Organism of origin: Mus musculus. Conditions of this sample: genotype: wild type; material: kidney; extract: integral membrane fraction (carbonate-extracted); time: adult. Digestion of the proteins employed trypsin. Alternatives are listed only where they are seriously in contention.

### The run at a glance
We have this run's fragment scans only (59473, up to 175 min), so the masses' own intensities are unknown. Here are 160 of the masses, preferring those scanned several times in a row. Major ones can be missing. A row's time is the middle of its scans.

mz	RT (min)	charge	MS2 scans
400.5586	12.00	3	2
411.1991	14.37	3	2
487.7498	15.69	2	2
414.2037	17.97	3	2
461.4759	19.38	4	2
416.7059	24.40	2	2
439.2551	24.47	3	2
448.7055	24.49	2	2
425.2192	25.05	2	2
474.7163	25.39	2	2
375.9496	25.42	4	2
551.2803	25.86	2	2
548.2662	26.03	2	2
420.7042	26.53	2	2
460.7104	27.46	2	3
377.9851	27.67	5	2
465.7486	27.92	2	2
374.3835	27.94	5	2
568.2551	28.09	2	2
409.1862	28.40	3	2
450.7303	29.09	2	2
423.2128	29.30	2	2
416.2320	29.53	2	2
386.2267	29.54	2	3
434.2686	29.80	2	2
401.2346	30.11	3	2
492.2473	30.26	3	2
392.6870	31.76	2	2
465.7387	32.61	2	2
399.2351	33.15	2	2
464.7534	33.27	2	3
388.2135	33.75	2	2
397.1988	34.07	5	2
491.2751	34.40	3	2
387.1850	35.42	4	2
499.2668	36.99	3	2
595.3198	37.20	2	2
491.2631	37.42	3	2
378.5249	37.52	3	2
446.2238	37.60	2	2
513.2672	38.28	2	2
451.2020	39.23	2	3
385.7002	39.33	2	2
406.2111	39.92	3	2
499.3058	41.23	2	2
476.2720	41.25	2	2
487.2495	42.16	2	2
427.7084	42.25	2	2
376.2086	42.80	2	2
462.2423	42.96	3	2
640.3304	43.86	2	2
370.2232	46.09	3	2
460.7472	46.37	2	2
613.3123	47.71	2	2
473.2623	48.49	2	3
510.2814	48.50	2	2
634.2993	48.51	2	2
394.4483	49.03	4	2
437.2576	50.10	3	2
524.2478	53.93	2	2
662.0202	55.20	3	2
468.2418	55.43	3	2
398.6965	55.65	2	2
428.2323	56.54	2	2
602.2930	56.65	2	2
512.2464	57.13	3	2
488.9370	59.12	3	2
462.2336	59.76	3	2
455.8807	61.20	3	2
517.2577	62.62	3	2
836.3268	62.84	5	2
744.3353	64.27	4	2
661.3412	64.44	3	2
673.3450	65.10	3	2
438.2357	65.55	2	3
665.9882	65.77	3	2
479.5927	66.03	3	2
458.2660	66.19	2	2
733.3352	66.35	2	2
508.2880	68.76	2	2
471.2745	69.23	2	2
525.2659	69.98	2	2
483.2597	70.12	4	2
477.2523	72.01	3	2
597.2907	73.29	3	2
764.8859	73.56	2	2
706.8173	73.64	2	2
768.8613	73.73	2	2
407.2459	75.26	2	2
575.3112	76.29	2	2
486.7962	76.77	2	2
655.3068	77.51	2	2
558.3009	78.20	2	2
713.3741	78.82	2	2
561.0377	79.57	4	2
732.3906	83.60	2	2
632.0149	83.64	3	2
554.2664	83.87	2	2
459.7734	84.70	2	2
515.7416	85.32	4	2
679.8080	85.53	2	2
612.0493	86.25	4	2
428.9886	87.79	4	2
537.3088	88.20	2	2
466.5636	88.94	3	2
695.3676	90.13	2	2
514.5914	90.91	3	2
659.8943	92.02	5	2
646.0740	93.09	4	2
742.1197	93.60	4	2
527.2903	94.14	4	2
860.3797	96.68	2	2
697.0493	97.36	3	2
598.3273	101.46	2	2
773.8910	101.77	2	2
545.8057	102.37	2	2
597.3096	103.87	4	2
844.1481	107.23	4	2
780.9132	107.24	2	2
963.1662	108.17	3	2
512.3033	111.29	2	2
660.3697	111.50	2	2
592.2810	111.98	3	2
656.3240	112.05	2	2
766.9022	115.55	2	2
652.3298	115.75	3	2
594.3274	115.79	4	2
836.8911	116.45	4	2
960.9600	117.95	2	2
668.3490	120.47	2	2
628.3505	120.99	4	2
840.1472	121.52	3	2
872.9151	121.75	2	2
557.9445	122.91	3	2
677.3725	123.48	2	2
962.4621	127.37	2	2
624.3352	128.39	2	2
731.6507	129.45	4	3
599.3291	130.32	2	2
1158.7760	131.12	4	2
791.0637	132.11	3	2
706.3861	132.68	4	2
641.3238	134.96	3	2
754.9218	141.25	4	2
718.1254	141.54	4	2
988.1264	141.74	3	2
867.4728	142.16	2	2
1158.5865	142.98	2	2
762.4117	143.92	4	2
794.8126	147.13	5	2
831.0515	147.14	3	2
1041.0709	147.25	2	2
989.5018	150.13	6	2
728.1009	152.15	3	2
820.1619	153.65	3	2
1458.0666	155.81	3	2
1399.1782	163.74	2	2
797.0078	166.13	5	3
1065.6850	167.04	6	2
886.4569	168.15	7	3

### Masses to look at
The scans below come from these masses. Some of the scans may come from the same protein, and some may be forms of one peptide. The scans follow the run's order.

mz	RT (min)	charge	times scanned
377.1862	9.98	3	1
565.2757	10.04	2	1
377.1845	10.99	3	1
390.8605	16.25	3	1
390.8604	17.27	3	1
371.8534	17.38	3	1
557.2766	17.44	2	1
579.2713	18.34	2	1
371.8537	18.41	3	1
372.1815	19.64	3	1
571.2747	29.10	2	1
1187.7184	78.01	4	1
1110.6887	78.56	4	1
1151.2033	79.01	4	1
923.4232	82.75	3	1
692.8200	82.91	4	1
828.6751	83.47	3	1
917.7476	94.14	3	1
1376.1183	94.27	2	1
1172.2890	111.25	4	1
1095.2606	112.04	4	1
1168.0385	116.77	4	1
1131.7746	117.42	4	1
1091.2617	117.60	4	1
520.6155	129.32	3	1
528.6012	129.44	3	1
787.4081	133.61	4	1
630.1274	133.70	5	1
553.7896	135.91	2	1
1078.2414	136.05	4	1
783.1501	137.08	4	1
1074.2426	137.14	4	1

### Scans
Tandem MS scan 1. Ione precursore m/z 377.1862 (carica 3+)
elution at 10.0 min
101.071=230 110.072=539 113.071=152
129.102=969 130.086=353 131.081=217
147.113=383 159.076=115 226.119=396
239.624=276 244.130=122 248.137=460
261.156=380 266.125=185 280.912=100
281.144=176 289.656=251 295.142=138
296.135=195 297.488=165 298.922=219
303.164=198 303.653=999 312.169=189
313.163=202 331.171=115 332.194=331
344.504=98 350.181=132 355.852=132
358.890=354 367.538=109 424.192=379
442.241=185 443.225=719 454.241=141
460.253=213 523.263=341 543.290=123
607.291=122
Top candidate: GTHQVM(ox)QANK - confident
Source protein: Low-density lipoprotein receptor-related protein 2 (Lrp2, A2ARV4)
Assigned peaks:
ion	m/z
y1	147.113
y2	261.156
y2(2+)	131.081
y3	332.194
y4	460.253
y5	607.291
b2	159.076
b3	296.135
b4	424.192
b5	523.263
y1-18	129.102
y1-17	130.086
y2-17	244.130
y4-18	442.241
y4-17	443.225
y5-64	543.290
prec-64(3+)	355.852
immonium Q	101.071
immonium H	110.072

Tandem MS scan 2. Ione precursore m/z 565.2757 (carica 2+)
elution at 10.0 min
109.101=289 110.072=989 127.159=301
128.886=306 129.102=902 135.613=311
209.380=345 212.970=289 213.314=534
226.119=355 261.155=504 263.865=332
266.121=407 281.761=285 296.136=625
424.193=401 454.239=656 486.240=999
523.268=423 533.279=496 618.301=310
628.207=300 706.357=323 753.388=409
The same neutral mass as scan 1, in a different charge state and at about the same time. Shared peaks include scan 1's b3, b4, b5 and y2.
Top candidate: GTHQVM(ox)QANK - confident
Source protein: Low-density lipoprotein receptor-related protein 2 (Lrp2, A2ARV4)
Assigned peaks:
ion	m/z
y2	261.155
y6	706.357
y8(2+)	486.240
b3	296.136
b4	424.193
b5	523.268
y1-18	129.102
y8-64(2+)	454.239
prec-64(2+)	533.279
immonium H	110.072

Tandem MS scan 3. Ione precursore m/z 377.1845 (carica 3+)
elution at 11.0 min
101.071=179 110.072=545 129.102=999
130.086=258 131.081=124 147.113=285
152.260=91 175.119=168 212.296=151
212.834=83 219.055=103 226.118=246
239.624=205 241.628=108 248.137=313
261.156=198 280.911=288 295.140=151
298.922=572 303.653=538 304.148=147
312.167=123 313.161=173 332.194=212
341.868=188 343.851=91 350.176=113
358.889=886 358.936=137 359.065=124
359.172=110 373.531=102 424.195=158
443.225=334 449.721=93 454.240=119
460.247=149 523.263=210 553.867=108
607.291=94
Same precursor as scan 1. Shared peaks include that scan's b4, b5, y1, y2, y2(2+), y3, y4 and y5.
Top candidate: GTHQVM(ox)QANK - confident
Source protein: Low-density lipoprotein receptor-related protein 2 (Lrp2, A2ARV4)
Assigned peaks:
ion	m/z
y1	147.113
y2	261.156
y2(2+)	131.081
y3	332.194
y4	460.247
y5	607.291
y5(2+)	304.148
b4	424.195
b5	523.263
y1-18	129.102
y1-17	130.086
y4-17	443.225
immonium Q	101.071
immonium H	110.072

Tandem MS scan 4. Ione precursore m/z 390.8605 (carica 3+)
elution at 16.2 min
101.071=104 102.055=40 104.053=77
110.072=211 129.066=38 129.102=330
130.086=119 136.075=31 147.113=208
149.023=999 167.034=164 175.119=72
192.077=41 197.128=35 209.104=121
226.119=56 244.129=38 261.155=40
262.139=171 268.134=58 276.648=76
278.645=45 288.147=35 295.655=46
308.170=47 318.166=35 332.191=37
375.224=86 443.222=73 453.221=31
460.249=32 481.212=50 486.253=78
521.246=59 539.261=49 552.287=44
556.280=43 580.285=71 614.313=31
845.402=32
Top candidate: GTH(cam)QVMQANK - possible / (cam)-GTHQVMQANK - unlikely
Source protein: Low-density lipoprotein receptor-related protein 2 (Lrp2, A2ARV4), if the peptide is right
Assigned peaks for the first candidate:
ion	m/z
y1	147.113
y2	261.155
y3	332.191
y4	460.249
b4	481.212
b5	580.285
y1-18	129.102
y1-17	130.086
y2-17	244.129
y4-17	443.222
a4	453.221
a5	552.287
immonium Q	101.071
immonium M	104.053
immonium H	110.072

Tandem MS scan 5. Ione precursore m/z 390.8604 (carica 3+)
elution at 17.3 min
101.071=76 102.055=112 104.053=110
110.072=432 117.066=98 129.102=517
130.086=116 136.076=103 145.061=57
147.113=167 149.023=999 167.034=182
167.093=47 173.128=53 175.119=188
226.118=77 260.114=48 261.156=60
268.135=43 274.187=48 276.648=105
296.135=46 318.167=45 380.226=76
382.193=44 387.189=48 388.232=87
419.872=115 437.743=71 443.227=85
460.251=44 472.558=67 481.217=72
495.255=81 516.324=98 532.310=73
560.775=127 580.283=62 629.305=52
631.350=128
Compared with scan 1, this peptide measures about 41.02 Da heavier. Shared peaks include scan 1's y1, y2 and y4.
Top candidate: GTH(cam)QVMQANK - possible / (cam)-GTHQVMQANK - unlikely
Source protein: Low-density lipoprotein receptor-related protein 2 (Lrp2, A2ARV4), if the peptide is right
Assigned peaks for the first candidate:
ion	m/z
y1	147.113
y2	261.156
y4	460.251
b4	481.217
b5	580.283
y1-18	129.102
y1-17	130.086
y4-17	443.227
immonium Q	101.071
immonium M	104.053
immonium H	110.072

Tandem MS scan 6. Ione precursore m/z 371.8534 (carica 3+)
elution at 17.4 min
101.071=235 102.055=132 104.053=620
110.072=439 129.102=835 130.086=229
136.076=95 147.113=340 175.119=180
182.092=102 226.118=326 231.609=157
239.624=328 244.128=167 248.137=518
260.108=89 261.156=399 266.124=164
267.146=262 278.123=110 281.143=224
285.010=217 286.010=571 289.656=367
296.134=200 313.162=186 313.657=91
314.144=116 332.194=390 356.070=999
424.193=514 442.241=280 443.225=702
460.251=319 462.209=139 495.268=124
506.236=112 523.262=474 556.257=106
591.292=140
Relative to scan 3, the neutral mass is about 15.99 Da lighter. Shared peaks include that scan's b4, b5, y1, y2, y3 and y4. Shifted by that mass: that scan's y5 to 591.292.
Top candidate: GTHQVMQANK - confident
Source protein: Low-density lipoprotein receptor-related protein 2 (Lrp2, A2ARV4)
Assigned peaks:
ion	m/z
y1	147.113
y2	261.156
y3	332.194
y4	460.251
y5	591.292
b3	296.134
b4	424.193
b5	523.262
y1-18	129.102
y1-17	130.086
y2-17	244.128
y4-18	442.241
y4-17	443.225
b3-18	278.123
b5-17	506.236
a5	495.268
int(MQ)	260.108
int(HQ)	266.124
int(QAN)	314.144
immonium Q	101.071
immonium M	104.053
immonium H	110.072

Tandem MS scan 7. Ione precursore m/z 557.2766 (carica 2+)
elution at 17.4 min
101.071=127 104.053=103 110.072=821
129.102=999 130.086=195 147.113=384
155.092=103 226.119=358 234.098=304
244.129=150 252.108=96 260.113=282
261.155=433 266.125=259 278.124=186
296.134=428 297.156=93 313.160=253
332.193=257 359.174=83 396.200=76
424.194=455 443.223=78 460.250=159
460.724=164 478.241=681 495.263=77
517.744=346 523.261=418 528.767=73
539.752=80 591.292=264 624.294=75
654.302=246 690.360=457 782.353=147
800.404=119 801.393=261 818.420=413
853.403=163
The same neutral mass as scan 6, in a different charge state and at about the same time. The peaks in common include that scan's b3, b4, b5, y1, y2, y3, y4 and y5.
Top candidate: GTHQVMQANK - confident
Source protein: Low-density lipoprotein receptor-related protein 2 (Lrp2, A2ARV4)
Assigned peaks:
ion	m/z
y1	147.113
y2	261.155
y3	332.193
y4	460.250
y5	591.292
y6	690.360
y7	818.420
y8(2+)	478.241
y9(2+)	528.767
b3	296.134
b4	424.194
b5	523.261
b6	654.302
b7	782.353
b8	853.403
y1-18	129.102
y1-17	130.086
y2-17	244.129
y4-17	443.223
y7-17	801.393
b3-18	278.124
a4	396.200
int(HQ)	266.125
int(QVM)	359.174
immonium Q	101.071
immonium M	104.053
immonium H	110.072

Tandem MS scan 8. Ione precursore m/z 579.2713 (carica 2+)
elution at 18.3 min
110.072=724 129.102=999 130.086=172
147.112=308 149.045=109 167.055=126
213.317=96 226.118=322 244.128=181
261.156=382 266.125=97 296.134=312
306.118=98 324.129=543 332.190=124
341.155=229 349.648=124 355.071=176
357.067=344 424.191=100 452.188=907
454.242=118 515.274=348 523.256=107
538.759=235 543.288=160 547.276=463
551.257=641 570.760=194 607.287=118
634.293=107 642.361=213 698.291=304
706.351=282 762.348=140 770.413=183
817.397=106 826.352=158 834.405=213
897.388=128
Compared with scan 2, this peptide measures about 27.99 Da heavier. The peaks in common include that scan's y2 and y6. Moved by the same mass: that scan's b3 to 324.129, b4 to 452.188, b5 to 551.257.
Top candidate: (fo)-GTHQVM(ox)QANK - probable
Source protein: Low-density lipoprotein receptor-related protein 2 (Lrp2, A2ARV4)
Assigned peaks:
ion	m/z
y1	147.112
y2	261.156
y3	332.190
y5	607.287
y6	706.351
y7	834.405
b3	324.129
b4	452.188
b5	551.257
b6	698.291
b6(2+)	349.648
b7	826.352
b8	897.388
y1-18	129.102
y1-17	130.086
y2-17	244.128
y5-64	543.288
y7-64	770.413
y7-17	817.397
b3-18	306.118
b6-64	634.293
b7-64	762.348
a3	296.134
a4	424.191
prec-17(2+)	570.760
int(HQ)	266.125
immonium H	110.072

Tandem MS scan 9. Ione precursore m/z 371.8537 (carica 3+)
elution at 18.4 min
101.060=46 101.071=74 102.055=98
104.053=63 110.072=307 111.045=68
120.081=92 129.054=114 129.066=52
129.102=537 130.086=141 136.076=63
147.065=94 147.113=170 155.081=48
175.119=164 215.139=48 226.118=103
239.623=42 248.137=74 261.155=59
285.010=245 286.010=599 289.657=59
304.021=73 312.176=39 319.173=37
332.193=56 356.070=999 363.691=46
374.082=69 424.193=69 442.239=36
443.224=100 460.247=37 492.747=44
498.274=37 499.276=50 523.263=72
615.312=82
Same neutral mass as scan 7, at another charge. Shared peaks include that scan's b4, b5, y1, y2, y3 and y4.
Top candidate: GTHQVMQANK - confident
Source protein: Low-density lipoprotein receptor-related protein 2 (Lrp2, A2ARV4)
Assigned peaks:
ion	m/z
y1	147.113
y2	261.155
y3	332.193
y4	460.247
b4	424.193
b5	523.263
y1-18	129.102
y1-17	130.086
y4-18	442.239
y4-17	443.224
immonium Q	101.071
immonium M	104.053
immonium H	110.072

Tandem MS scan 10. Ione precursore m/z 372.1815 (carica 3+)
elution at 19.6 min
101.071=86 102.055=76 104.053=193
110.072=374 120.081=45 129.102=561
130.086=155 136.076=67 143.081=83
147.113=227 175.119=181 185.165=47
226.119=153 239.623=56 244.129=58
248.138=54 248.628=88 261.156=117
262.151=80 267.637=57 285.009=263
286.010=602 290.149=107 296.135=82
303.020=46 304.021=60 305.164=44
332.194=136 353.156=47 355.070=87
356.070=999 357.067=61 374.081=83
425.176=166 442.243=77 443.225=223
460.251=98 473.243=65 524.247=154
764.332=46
Against scan 9, this peptide measures about 0.98 Da heavier. The peaks in common include scan 9's y1, y2, y3 and y4. Shifted by that mass: scan 9's b4 to 425.176, b5 to 524.247.
Top candidate: GTHQ(deam)VMQANK - confident
Source protein: Low-density lipoprotein receptor-related protein 2 (Lrp2, A2ARV4)
Assigned peaks:
ion	m/z
y1	147.113
y2	261.156
y3	332.194
y4	460.251
b3	296.135
b4	425.176
b5	524.247
y1-18	129.102
y1-17	130.086
y2-17	244.129
y4-18	442.243
y4-17	443.225
immonium Q	101.071
immonium M	104.053
immonium H	110.072

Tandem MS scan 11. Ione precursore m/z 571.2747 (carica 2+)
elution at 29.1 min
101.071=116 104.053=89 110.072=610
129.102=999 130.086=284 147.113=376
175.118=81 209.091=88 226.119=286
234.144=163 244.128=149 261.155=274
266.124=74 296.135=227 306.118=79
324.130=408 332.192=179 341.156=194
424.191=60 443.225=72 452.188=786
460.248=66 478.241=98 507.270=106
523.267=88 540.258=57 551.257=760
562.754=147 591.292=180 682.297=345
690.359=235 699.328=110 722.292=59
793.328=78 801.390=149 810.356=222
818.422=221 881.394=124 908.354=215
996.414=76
Against scan 8, this peptide measures about 15.99 Da lighter. Recurring here: scan 8's b3, b4, b5, y1, y2 and y3. Shifted by that mass: that scan's b6 to 682.297, b7 to 810.356, b8 to 881.394, y5 to 591.292, y6 to 690.359.
Top candidate: (fo)-GTHQVMQANK - probable
Source protein: Low-density lipoprotein receptor-related protein 2 (Lrp2, A2ARV4)
Assigned peaks:
ion	m/z
y1	147.113
y2	261.155
y3	332.192
y4	460.248
y5	591.292
y6	690.359
y7	818.422
y8(2+)	478.241
b3	324.130
b4	452.188
b5	551.257
b6	682.297
b7	810.356
b8	881.394
y1-18	129.102
y1-17	130.086
y2-17	244.128
y4-17	443.225
y7-17	801.390
b3-18	306.118
b7-17	793.328
a3	296.135
a4	424.191
int(HQ)	266.124
immonium Q	101.071
immonium M	104.053
immonium H	110.072

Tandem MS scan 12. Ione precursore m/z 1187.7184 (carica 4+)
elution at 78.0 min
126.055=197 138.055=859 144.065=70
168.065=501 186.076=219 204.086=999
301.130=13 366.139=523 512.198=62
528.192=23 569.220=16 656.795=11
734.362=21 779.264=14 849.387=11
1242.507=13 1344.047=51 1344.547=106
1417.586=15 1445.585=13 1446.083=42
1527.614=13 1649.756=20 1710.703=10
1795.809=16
Top candidate: HYSC(cam)AC(cam)PSGWNLSDDSVNC(cam)VR with an N-glycan of about 2264 Da, composition not settled - probable
Source protein: Low-density lipoprotein receptor-related protein 2 (Lrp2, A2ARV4)
Assigned peaks:
ion	m/z
y6	734.362
y7	849.387
b2	301.130
b6	779.264
oxonium HexNAc fragment	138.055
oxonium HexNAc fragment	144.065
oxonium HexNAc-2H2O	168.065
oxonium HexNAc-H2O	186.076
oxonium HexNAc	204.086
oxonium HexHexNAc	366.139
oxonium HexHexNAcFuc	512.198
oxonium Hex2HexNAc	528.192
Y0(2+)	1242.507
Y1(2+)	1344.047
Y2(2+)	1445.585
Y1(2+) iso1	1344.547
Y2(2+) iso1	1446.083

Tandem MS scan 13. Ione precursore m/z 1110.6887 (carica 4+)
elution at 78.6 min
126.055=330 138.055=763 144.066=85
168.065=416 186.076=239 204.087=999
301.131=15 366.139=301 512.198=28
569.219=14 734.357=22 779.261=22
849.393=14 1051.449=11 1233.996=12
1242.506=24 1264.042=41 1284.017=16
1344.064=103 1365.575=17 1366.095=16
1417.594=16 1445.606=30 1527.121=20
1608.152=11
Top candidate: HYSC(cam)AC(cam)PSGWNLSDDSVNC(cam)VR, glycosylated (about 1956 Da of glycan, composition uncertain) - probable
Source protein: Low-density lipoprotein receptor-related protein 2 (Lrp2, A2ARV4)
Assigned peaks:
ion	m/z
y6	734.357
y7	849.393
y9	1051.449
b2	301.131
b6	779.261
oxonium HexNAc fragment	138.055
oxonium HexNAc fragment	144.066
oxonium HexNAc-2H2O	168.065
oxonium HexNAc-H2O	186.076
oxonium HexNAc	204.087
oxonium HexHexNAc	366.139
oxonium HexHexNAcFuc	512.198
Y0(2+)	1242.506
Y1(2+)	1344.064
Y2(2+)	1445.606

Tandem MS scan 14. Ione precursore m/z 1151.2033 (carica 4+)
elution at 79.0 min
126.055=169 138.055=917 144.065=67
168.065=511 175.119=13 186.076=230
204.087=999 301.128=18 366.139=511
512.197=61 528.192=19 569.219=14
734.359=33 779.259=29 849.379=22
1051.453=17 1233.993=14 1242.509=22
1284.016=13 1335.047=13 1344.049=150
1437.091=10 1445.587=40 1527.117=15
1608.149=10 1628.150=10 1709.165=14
Top candidate: HYSC(cam)AC(cam)PSGWNLSDDSVNC(cam)VR with an N-glycan of about 2118 Da, composition not settled - probable
Source protein: Low-density lipoprotein receptor-related protein 2 (Lrp2, A2ARV4)
Assigned peaks:
ion	m/z
y1	175.119
y6	734.359
y7	849.379
y9	1051.453
b2	301.128
b6	779.259
oxonium HexNAc fragment	138.055
oxonium HexNAc fragment	144.065
oxonium HexNAc-2H2O	168.065
oxonium HexNAc-H2O	186.076
oxonium HexNAc	204.087
oxonium HexHexNAc	366.139
oxonium HexHexNAcFuc	512.197
oxonium Hex2HexNAc	528.192
Y0(2+)	1242.509
Y1(2+)	1344.049
Y2(2+)	1445.587

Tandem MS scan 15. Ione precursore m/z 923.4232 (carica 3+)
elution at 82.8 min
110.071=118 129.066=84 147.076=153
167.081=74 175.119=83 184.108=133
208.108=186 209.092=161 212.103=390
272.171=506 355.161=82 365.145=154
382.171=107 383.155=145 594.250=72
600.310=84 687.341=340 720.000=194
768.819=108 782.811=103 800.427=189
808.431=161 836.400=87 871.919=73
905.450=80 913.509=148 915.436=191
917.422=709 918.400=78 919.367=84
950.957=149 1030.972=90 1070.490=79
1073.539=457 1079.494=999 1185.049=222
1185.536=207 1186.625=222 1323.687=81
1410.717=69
Top candidate: QPSSPNPC(cam)ASATC(cam)SHLC(cam)LLSAQEPR - confident
Source protein: Low-density lipoprotein receptor-related protein 2 (Lrp2, A2ARV4)
Assigned peaks:
ion	m/z
y1	175.119
y2	272.171
y5	600.310
y6	687.341
y7	800.427
y8	913.509
y9	1073.539
y10	1186.625
y11	1323.687
y12	1410.717
y14(2+)	836.400
y15(2+)	871.919
y16(2+)	915.436
y17(2+)	950.957
y18(2+)	1030.972
y19(2+)	1079.494
y21(2+)	1185.049
y19-18(2+)	1070.490
b2-18	208.108
b2-17	209.092
b4-18	382.171
b4-17	383.155
b6-17	594.250
b15-18(2+)	782.811
b17-18(2+)	919.367
prec-18(3+)	917.422
int(PN-28)	184.108
int(PN)	212.103
int(QEP)	355.161
immonium H	110.071

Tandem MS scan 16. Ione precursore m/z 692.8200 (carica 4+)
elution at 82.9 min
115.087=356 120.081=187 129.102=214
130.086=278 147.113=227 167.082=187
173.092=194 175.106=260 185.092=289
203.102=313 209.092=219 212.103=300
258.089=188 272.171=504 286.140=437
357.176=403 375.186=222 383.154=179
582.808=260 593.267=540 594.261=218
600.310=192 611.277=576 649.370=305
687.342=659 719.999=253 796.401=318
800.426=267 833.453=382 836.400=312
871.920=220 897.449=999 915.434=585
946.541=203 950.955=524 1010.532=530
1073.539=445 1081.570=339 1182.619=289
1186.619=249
The same neutral mass as scan 15, at another charge and at about the same time. Recurring here: that scan's y6, y7, y9, y10, y14(2+), y15(2+), y16(2+) and y17(2+).
Top candidate: QPSSPNPC(cam)ASATC(cam)SHLC(cam)LLSAQEPR - probable
Source protein: Low-density lipoprotein receptor-related protein 2 (Lrp2, A2ARV4)
Assigned peaks:
ion	m/z
y2	272.171
y5	600.310
y6	687.342
y7	800.426
y9	1073.539
y10	1186.619
y14(2+)	836.400
y15(2+)	871.920
y16(2+)	915.434
y17(2+)	950.955
y19(3+)	719.999
b6	611.277
b2-17	209.092
b4-17	383.154
b6-18	593.267
int(PS-18)	167.082
int(AT)	173.092
int(PS)	185.092
int(PN)	212.103
int(PC(cam))	258.089
Probably co-isolated: TTTALTM(ox)FNAGIK (2+), giving y1 147.113, b2 203.102, b4 375.186, y6 649.370, y7 796.401, y8 897.449, y9 1010.532, y10 1081.570, y11 1182.619

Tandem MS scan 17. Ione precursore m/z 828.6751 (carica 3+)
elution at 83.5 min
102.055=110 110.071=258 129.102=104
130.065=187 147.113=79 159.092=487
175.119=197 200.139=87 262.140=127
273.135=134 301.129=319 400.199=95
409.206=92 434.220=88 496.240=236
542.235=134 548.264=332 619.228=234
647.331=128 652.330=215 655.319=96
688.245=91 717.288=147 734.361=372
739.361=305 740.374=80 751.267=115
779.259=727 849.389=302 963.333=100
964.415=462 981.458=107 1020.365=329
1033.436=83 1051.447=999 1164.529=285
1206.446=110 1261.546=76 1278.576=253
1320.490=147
Top candidate: HYSC(cam)AC(cam)PSGWNLSDDSVNC(cam)VR - confident
Source protein: Low-density lipoprotein receptor-related protein 2 (Lrp2, A2ARV4)
Assigned peaks:
ion	m/z
y1	175.119
y3	434.220
y4	548.264
y5	647.331
y6	734.361
y7	849.389
y8	964.415
y9	1051.447
y10	1164.529
y11	1278.576
b2	301.129
b5	619.228
b6	779.259
b9	1020.365
b10	1206.446
b11	1320.490
b12(2+)	717.288
y9-18	1033.436
y11-17	1261.546
a2	273.135
a6	751.267
int(PSGWN)	542.235
int(PSGWNL)	655.319
immonium H	110.071
immonium W	159.092

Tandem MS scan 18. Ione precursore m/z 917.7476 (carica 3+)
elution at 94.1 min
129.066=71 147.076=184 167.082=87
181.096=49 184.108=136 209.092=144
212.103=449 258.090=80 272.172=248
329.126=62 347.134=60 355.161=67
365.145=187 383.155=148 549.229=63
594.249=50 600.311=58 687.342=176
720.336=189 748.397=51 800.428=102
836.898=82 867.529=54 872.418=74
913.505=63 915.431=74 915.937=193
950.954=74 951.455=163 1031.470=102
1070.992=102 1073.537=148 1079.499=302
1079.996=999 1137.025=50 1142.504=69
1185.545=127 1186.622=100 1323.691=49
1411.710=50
Compared with scan 15, this peptide measures about 17.03 Da lighter. The peaks in common include scan 15's y7, y8, y9, y10, y11, y16(2+), y17(2+) and y19(2+).
Top candidate: (pyro)-QPSSPNPC(cam)ASATC(cam)SHLC(cam)LLSAQEPR - confident
Source protein: Low-density lipoprotein receptor-related protein 2 (Lrp2, A2ARV4)
Assigned peaks:
ion	m/z
y2	272.172
y5	600.311
y6	687.342
y7	800.428
y8	913.505
y9	1073.537
y10	1186.622
y11	1323.691
y16(2+)	915.431
y17(2+)	950.954
y19(2+)	1079.499
b2	209.092
b4	383.155
b6	594.249
y19-17(2+)	1070.992
b4-18	365.145
a2	181.096
a4	355.161
int(PC(cam)A)	329.126
y17(2+) iso1	951.455

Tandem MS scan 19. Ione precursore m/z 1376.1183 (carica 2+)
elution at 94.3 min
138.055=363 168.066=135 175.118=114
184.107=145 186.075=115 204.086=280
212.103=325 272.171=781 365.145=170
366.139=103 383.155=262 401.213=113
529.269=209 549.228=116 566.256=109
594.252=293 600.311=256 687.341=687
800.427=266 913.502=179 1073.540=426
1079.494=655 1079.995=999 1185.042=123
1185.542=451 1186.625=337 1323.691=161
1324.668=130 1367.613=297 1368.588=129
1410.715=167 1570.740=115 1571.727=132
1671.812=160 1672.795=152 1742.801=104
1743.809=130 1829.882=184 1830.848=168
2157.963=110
The same neutral mass as scan 18, at another charge and at about the same time. Shared peaks include that scan's y5, y6, y7, y8, y9, y10, y11 and y19(2+).
Top candidate: (pyro)-QPSSPNPC(cam)ASATC(cam)SHLC(cam)LLSAQEPR - confident
Source protein: Low-density lipoprotein receptor-related protein 2 (Lrp2, A2ARV4)
Assigned peaks:
ion	m/z
y1	175.118
y2	272.171
y3	401.213
y4	529.269
y5	600.311
y6	687.341
y7	800.427
y8	913.502
y9	1073.540
y10	1186.625
y11	1323.691
y12	1410.715
y13	1570.740
y14	1671.812
y16	1829.882
y19	2157.963
y19(2+)	1079.494
y21(2+)	1185.042
b4	383.155
b6	594.252
b4-18	365.145
a6	566.256
prec-17(2+)	1367.613
int(PN-28)	184.107
int(PN)	212.103
y19(2+) iso1	1079.995

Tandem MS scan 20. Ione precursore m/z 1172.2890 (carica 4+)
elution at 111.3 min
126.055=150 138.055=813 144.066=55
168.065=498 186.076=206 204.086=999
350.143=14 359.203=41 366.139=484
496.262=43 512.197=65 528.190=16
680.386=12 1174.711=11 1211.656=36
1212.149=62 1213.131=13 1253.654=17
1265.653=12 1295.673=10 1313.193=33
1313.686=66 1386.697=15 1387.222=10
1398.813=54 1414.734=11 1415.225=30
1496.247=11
Top candidate: no reliable match

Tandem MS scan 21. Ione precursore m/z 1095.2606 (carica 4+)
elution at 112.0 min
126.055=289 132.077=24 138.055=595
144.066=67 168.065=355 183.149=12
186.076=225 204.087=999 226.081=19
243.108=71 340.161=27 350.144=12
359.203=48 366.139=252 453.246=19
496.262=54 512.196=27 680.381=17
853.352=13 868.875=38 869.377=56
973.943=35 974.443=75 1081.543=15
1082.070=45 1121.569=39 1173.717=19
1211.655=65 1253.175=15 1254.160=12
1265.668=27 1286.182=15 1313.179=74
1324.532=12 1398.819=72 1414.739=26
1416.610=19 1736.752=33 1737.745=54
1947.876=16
Top candidate: NQSVVM(ox)YSVPQPLGIIAIHPSR carrying about 1956 Da of N-glycan of unsettled composition - probable
Source protein: Low-density lipoprotein receptor-related protein 2 (Lrp2, A2ARV4)
Assigned peaks:
ion	m/z
y3	359.203
y4	496.262
y6	680.381
y11	1173.717
y13	1398.819
b2	243.108
b2-17	226.081
oxonium HexNAc fragment	138.055
oxonium HexNAc fragment	144.066
oxonium HexNAc-2H2O	168.065
oxonium HexNAc-H2O	186.076
oxonium HexNAc	204.087
oxonium HexHexNAc	366.139
oxonium HexHexNAcFuc	512.196
Y0(2+)	1211.655
Y1(2+)	1313.179
Y2(2+)	1414.739

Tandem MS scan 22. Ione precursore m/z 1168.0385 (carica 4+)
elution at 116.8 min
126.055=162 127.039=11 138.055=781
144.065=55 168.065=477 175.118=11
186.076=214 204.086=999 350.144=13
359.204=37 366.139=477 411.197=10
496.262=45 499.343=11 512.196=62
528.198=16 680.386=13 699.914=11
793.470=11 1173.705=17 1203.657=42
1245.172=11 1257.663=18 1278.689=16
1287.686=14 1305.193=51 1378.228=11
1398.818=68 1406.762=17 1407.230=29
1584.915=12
Top candidate: NQSVVMYSVPQPLGIIAIHPSR, glycosylated (about 2263 Da of glycan, composition uncertain) - probable
Source protein: Low-density lipoprotein receptor-related protein 2 (Lrp2, A2ARV4)
Assigned peaks:
ion	m/z
y1	175.118
y3	359.204
y4	496.262
y6	680.386
y7	793.470
y11	1173.705
y13	1398.818
y13(2+)	699.914
y15	1584.915
b4-18	411.197
oxonium HexNAc fragment	138.055
oxonium HexNAc fragment	144.065
oxonium HexNAc-2H2O	168.065
oxonium HexNAc-H2O	186.076
oxonium HexNAc	204.086
oxonium HexHexNAc	366.139
oxonium HexHexNAcFuc	512.196
oxonium Hex2HexNAc	528.198
Y0(2+)	1203.657
Y1(2+)	1305.193
Y1+Fuc(2+)	1378.228

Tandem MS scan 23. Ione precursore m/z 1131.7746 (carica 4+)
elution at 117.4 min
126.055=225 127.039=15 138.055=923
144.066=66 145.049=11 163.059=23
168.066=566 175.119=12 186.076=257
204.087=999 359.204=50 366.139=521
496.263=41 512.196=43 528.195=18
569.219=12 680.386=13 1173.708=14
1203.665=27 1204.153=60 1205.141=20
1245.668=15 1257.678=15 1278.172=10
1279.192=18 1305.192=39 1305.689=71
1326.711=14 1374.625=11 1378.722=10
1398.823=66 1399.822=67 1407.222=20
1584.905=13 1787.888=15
Top candidate: none found

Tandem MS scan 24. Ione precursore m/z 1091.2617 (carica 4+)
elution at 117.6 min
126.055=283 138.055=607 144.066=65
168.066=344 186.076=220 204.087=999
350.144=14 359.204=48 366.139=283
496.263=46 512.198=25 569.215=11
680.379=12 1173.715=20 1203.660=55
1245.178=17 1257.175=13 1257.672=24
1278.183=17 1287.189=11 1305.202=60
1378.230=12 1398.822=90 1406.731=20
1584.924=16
Top candidate: NQSVVMYSVPQPLGIIAIHPSR with an N-glycan of about 1956 Da, composition not settled - probable
Source protein: Low-density lipoprotein receptor-related protein 2 (Lrp2, A2ARV4)
Assigned peaks:
ion	m/z
y3	359.204
y4	496.263
y6	680.379
y11	1173.715
y13	1398.822
y15	1584.924
oxonium HexNAc fragment	138.055
oxonium HexNAc fragment	144.066
oxonium HexNAc-2H2O	168.066
oxonium HexNAc-H2O	186.076
oxonium HexNAc	204.087
oxonium HexHexNAc	366.139
oxonium HexHexNAcFuc	512.198
Y0(2+)	1203.660
Y1(2+)	1305.202
Y1+Fuc(2+)	1378.230
Y2(2+)	1406.731

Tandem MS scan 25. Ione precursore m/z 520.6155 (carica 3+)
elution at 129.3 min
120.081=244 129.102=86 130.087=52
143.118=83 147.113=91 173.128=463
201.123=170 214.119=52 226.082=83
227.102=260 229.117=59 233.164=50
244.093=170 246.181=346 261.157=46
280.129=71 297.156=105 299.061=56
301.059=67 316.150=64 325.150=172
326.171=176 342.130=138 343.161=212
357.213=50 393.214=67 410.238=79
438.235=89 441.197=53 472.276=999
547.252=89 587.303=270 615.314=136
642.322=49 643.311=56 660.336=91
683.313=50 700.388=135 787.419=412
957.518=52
Top candidate: ENVIFGISLDPEVK - confident
Source protein: Low-density lipoprotein receptor-related protein 2 (Lrp2, A2ARV4)
Assigned peaks:
ion	m/z
y1	147.113
y2	246.181
y4	472.276
y5	587.303
y6	700.388
y7	787.419
y9	957.518
b2	244.093
b3	343.161
b6	660.336
y1-18	129.102
y1-17	130.087
y3-18	357.213
b2-18	226.082
b3-18	325.150
b4-18	438.235
b6-18	642.322
b6-17	643.311
int(IS-28)	173.128
int(IS)	201.123
int(NV)	214.119
int(PE)	227.102
int(LD)	229.117
int(IF-28)	233.164
int(IF)	261.157
int(SLD)	316.150
int(LDP)	326.171
int(DPE)	342.130
int(DPEV)	441.197
immonium F	120.081

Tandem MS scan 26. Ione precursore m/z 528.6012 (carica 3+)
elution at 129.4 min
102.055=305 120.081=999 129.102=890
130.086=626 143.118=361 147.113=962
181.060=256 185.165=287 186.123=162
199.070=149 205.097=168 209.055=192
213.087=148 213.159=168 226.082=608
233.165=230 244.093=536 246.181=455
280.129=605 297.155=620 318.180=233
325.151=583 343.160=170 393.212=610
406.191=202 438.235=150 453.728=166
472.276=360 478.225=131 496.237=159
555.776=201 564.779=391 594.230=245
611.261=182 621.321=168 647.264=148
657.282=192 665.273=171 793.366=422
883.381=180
Against scan 25, this peptide measures about 23.96 Da heavier. Recurring here: scan 25's b2, b3, y1, y2 and y4. Shifted by that mass: that scan's y5 to 611.261.
Top candidate: ENVIFGISLDPEVK plus an aluminium ion in place of three protons (+23.958 Da), site not determined - probable
Source protein: Low-density lipoprotein receptor-related protein 2 (Lrp2, A2ARV4)
Assigned peaks:
ion	m/z
y1	147.113
y2	246.181
y4	472.276
y5	611.261
y7(2+)	406.191
y10(2+)	564.779
y11(2+)	621.321
b2	244.093
b3	343.160
y1-18	129.102
y1-17	130.086
y5-17	594.230
y7-18	793.366
y8-18(2+)	453.728
y10-18(2+)	555.776
b2-18	226.082
b3-18	325.151
b4-18	438.235
a1	102.055
int(VI-28)	185.165
int(FG)	205.097
int(VI)	213.159
int(IFG)	318.180
immonium F	120.081

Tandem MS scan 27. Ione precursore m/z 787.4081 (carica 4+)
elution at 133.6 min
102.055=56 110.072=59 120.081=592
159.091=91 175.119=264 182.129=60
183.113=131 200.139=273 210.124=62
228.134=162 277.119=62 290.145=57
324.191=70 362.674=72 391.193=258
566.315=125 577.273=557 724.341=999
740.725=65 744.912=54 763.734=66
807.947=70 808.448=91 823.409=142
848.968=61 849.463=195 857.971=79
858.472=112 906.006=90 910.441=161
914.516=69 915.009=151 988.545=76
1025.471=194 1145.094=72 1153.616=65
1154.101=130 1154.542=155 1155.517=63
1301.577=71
Top candidate: QVIASDLVLHHPHALTLFEDSVFWTDR - probable
Source protein: Low-density lipoprotein receptor-related protein 2 (Lrp2, A2ARV4)
Assigned peaks:
ion	m/z
y1	175.119
y2	290.145
y3	391.193
y4	577.273
y5	724.341
y5(2+)	362.674
y6	823.409
y7	910.441
y8	1025.471
y10	1301.577
b2	228.134
b2-18	210.124
b3-17	324.191
b8-18	808.448
b15-17(2+)	807.947
b16-18(2+)	857.971
b16-17(2+)	858.472
b17-18(2+)	914.516
b17-17(2+)	915.009
b18-17(2+)	988.545
b21-17(2+)	1154.101
a2	200.139
int(FE)	277.119
immonium E	102.055
immonium H	110.072
immonium F	120.081
immonium W	159.091

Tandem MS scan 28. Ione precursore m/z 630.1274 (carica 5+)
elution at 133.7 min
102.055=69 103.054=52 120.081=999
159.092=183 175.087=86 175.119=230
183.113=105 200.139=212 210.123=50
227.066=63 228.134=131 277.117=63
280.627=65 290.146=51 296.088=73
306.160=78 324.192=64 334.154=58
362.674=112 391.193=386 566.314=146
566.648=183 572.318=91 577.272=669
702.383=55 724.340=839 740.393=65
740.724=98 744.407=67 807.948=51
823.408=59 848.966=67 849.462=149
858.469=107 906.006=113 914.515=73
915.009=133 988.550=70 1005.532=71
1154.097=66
The same neutral mass as scan 27, in a different charge state and at about the same time. Recurring here: that scan's b2, y1, y2, y3, y4, y5, y5(2+) and y6.
Top candidate: QVIASDLVLHHPHALTLFEDSVFWTDR - probable
Source protein: Low-density lipoprotein receptor-related protein 2 (Lrp2, A2ARV4)
Assigned peaks:
ion	m/z
y1	175.119
y2	290.146
y3	391.193
y4	577.272
y5	724.340
y5(2+)	362.674
y6	823.408
b2	228.134
y4-17(2+)	280.627
b2-18	210.123
b3-17	324.192
b15-17(2+)	807.948
b16-17(2+)	858.469
b17-18(2+)	914.515
b17-17(2+)	915.009
b21-17(2+)	1154.097
a2	200.139
int(FE)	277.117
int(FW-28)	306.160
int(FW)	334.154
immonium E	102.055
immonium F	120.081
immonium W	159.092

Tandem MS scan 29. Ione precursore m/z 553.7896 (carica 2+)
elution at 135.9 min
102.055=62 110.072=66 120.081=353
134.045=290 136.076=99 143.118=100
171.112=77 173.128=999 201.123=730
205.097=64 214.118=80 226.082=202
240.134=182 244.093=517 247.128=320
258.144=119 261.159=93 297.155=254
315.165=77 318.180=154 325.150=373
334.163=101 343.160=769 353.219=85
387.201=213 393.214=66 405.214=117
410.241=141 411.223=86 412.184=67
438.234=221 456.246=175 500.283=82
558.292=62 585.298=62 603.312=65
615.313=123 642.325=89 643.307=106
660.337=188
Compared with scan 25, this peptide measures about 453.26 Da lighter. Recurring here: that scan's b2, b3 and b6. Shifted by that mass: that scan's y5 to 134.045 (y1 here), y6 to 247.128 (y2 here), y7 to 334.163 (y3 here).
Top candidate: ENVIFGISLD - confident
Source protein: Low-density lipoprotein receptor-related protein 2 (Lrp2, A2ARV4)
Assigned peaks:
ion	m/z
y1	134.045
y2	247.128
y3	334.163
b2	244.093
b3	343.160
b4	456.246
b5	603.312
b6	660.337
b2-18	226.082
b3-18	325.150
b4-18	438.234
b5-18	585.298
b6-18	642.325
b6-17	643.307
a1	102.055
a3	315.165
int(GI-28)	143.118
int(GI)	171.112
int(IS-28)	173.128
int(IS)	201.123
int(FG)	205.097
int(NV)	214.118
int(GIS-18)	240.134
int(GIS)	258.144
int(IF)	261.159
int(IFG)	318.180
int(FGIS)	405.214
immonium F	120.081

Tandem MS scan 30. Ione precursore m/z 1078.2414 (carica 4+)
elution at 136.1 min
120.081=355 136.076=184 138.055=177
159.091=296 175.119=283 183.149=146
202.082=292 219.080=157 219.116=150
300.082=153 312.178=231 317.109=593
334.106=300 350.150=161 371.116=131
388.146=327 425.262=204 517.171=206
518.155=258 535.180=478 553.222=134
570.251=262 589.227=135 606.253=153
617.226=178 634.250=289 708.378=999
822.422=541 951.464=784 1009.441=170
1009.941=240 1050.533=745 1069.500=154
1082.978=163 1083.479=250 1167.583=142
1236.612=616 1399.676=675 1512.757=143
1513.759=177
Top candidate: SNDAM(ox)VPISGIQHGYDVEFDDSEQFIYWVENPGEIHR - probable
Source protein: Low-density lipoprotein receptor-related protein 2 (Lrp2, A2ARV4)
Assigned peaks:
ion	m/z
y1	175.119
y2	312.178
y3	425.262
y6	708.378
y7	822.422
y8	951.464
y9	1050.533
y10	1236.612
y11	1399.676
y12	1512.757
b2	202.082
b3	317.109
b4	388.146
b5	535.180
b6	634.250
b3-17	300.082
b4-17	371.116
b5-18	517.171
b5-17	518.155
b6-64	570.251
b6-17	617.226
a6	606.253
int(AM(ox))	219.080
int(DAM(ox))	334.106
int(YW)	350.150
immonium F	120.081
immonium Y	136.076
immonium W	159.091
y12 iso1	1513.759

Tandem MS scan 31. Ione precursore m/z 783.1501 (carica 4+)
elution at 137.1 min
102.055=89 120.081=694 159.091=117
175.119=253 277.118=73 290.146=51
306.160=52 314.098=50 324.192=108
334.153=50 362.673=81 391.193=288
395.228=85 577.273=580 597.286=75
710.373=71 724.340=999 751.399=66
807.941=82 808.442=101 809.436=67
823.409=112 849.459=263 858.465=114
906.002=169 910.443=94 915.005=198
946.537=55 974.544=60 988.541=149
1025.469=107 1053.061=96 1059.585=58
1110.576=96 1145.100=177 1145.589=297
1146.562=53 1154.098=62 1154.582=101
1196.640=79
Against scan 28, this peptide measures about 17.03 Da lighter. Recurring here: that scan's y1, y2, y3, y4, y5, y5(2+) and y6.
Top candidate: (pyro)-QVIASDLVLHHPHALTLFEDSVFWTDR - confident
Source protein: Low-density lipoprotein receptor-related protein 2 (Lrp2, A2ARV4)
Assigned peaks:
ion	m/z
y1	175.119
y2	290.146
y3	391.193
y4	577.273
y5	724.340
y5(2+)	362.673
y6	823.409
y7	910.443
y8	1025.469
b3	324.192
b4	395.228
b6	597.286
b7	710.373
b8	809.436
b10	1059.585
b11	1196.640
b14(2+)	751.399
b15(2+)	807.941
b16(2+)	858.465
b17(2+)	915.005
b18(2+)	988.541
b19(2+)	1053.061
b20(2+)	1110.576
b21(2+)	1154.098
b16-18(2+)	849.459
b17-18(2+)	906.002
b21-17(2+)	1145.589
int(FE)	277.118
int(FW-28)	306.160
int(FW)	334.153
immonium E	102.055
immonium F	120.081
immonium W	159.091
b15(2+) iso1	808.442

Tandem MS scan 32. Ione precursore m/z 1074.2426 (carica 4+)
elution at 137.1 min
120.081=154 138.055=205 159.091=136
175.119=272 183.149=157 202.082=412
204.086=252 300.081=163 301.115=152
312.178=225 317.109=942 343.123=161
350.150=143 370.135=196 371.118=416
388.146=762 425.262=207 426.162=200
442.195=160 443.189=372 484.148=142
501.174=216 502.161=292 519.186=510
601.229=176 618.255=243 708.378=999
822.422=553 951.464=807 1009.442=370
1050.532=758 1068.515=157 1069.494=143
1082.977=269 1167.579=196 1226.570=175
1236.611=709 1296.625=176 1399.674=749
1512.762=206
Against scan 30, the neutral mass is about 16.00 Da lighter. Recurring here: scan 30's y3, y6, y7, y8, y9, y10, y11 and y12. Moved by the same mass: that scan's b5 to 519.186, b6 to 618.255.
Top candidate: SNDAMVPISGIQHGYDVEFDDSEQFIYWVENPGEIHR - probable
Source protein: Low-density lipoprotein receptor-related protein 2 (Lrp2, A2ARV4)
Assigned peaks:
ion	m/z
y1	175.119
y2	312.178
y3	425.262
y6	708.378
y7	822.422
y8	951.464
y9	1050.532
y10	1236.611
y11	1399.674
y12	1512.762
b2	202.082
b3	317.109
b4	388.146
b5	519.186
b6	618.255
b3-17	300.081
b4-18	370.135
b4-17	371.118
b5-18	501.174
b5-17	502.161
b6-17	601.229
int(NDA)	301.115
int(YW)	350.150
immonium F	120.081
immonium W	159.091

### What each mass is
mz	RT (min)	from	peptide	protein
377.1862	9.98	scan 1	GTHQVM(ox)QANK	Lrp2
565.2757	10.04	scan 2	GTHQVM(ox)QANK	Lrp2
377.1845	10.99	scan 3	GTHQVM(ox)QANK	Lrp2
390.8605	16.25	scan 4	GTH(cam)QVMQANK (only a guess)	Lrp2, if the peptide is right
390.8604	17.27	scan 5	GTH(cam)QVMQANK (uncertain)	Lrp2, if the peptide is right
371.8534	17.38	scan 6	GTHQVMQANK	Lrp2
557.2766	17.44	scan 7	GTHQVMQANK	Lrp2
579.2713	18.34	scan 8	(fo)-GTHQVM(ox)QANK	Lrp2
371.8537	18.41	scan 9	GTHQVMQANK	Lrp2
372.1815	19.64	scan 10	GTHQ(deam)VMQANK	Lrp2
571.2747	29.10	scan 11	(fo)-GTHQVMQANK	Lrp2
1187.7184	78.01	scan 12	HYSC(cam)AC(cam)PSGWNLSDDSVNC(cam)VR with an N-glycan of about 2264 Da, composition not settled	Lrp2
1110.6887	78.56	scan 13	HYSC(cam)AC(cam)PSGWNLSDDSVNC(cam)VR with an N-glycan of about 1956 Da, composition not settled	Lrp2
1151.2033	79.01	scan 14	HYSC(cam)AC(cam)PSGWNLSDDSVNC(cam)VR, glycosylated (about 2118 Da of glycan, composition uncertain)	Lrp2
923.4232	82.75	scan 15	QPSSPNPC(cam)ASATC(cam)SHLC(cam)LLSAQEPR	Lrp2
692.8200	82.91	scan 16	QPSSPNPC(cam)ASATC(cam)SHLC(cam)LLSAQEPR	Lrp2
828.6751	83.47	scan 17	HYSC(cam)AC(cam)PSGWNLSDDSVNC(cam)VR	Lrp2
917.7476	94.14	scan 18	(pyro)-QPSSPNPC(cam)ASATC(cam)SHLC(cam)LLSAQEPR	Lrp2
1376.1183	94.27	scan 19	(pyro)-QPSSPNPC(cam)ASATC(cam)SHLC(cam)LLSAQEPR	Lrp2
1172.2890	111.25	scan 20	unlabelled	-
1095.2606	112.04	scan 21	NQSVVM(ox)YSVPQPLGIIAIHPSR, glycosylated (about 1956 Da of glycan, composition uncertain)	Lrp2
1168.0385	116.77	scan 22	NQSVVMYSVPQPLGIIAIHPSR plus an N-glycan near 2263 Da; its composition is open	Lrp2
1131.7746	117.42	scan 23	unlabelled	-
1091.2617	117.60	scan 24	NQSVVMYSVPQPLGIIAIHPSR carrying about 1956 Da of N-glycan of unsettled composition	Lrp2
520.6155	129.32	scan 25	ENVIFGISLDPEVK	Lrp2
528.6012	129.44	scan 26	ENVIFGISLDPEVK + an aluminium ion in place of three protons (+23.958 Da) (site open)	Lrp2
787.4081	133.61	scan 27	QVIASDLVLHHPHALTLFEDSVFWTDR	Lrp2
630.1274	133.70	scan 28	QVIASDLVLHHPHALTLFEDSVFWTDR	Lrp2
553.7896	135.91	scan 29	ENVIFGISLD	Lrp2
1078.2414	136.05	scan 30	SNDAM(ox)VPISGIQHGYDVEFDDSEQFIYWVENPGEIHR	Lrp2
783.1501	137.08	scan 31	(pyro)-QVIASDLVLHHPHALTLFEDSVFWTDR	Lrp2
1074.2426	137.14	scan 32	SNDAMVPISGIQHGYDVEFDDSEQFIYWVENPGEIHR	Lrp2

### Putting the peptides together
- Scans 1, 2, 3, 6, 7, 8, 9, 10, 11, 12, 13, 14, 15, 16, 17, 18, 19, 21, 22, 24, 25, 26, 27, 28, 29, 30, 31 and 32: 8 peptides of Low-density lipoprotein receptor-related protein 2 (Lrp2, A2ARV4). These scans cover residues 1635-1671, 1676-1743 and 1754-1804 of its 4660 residues. Scans 4 and 5 may belong here too.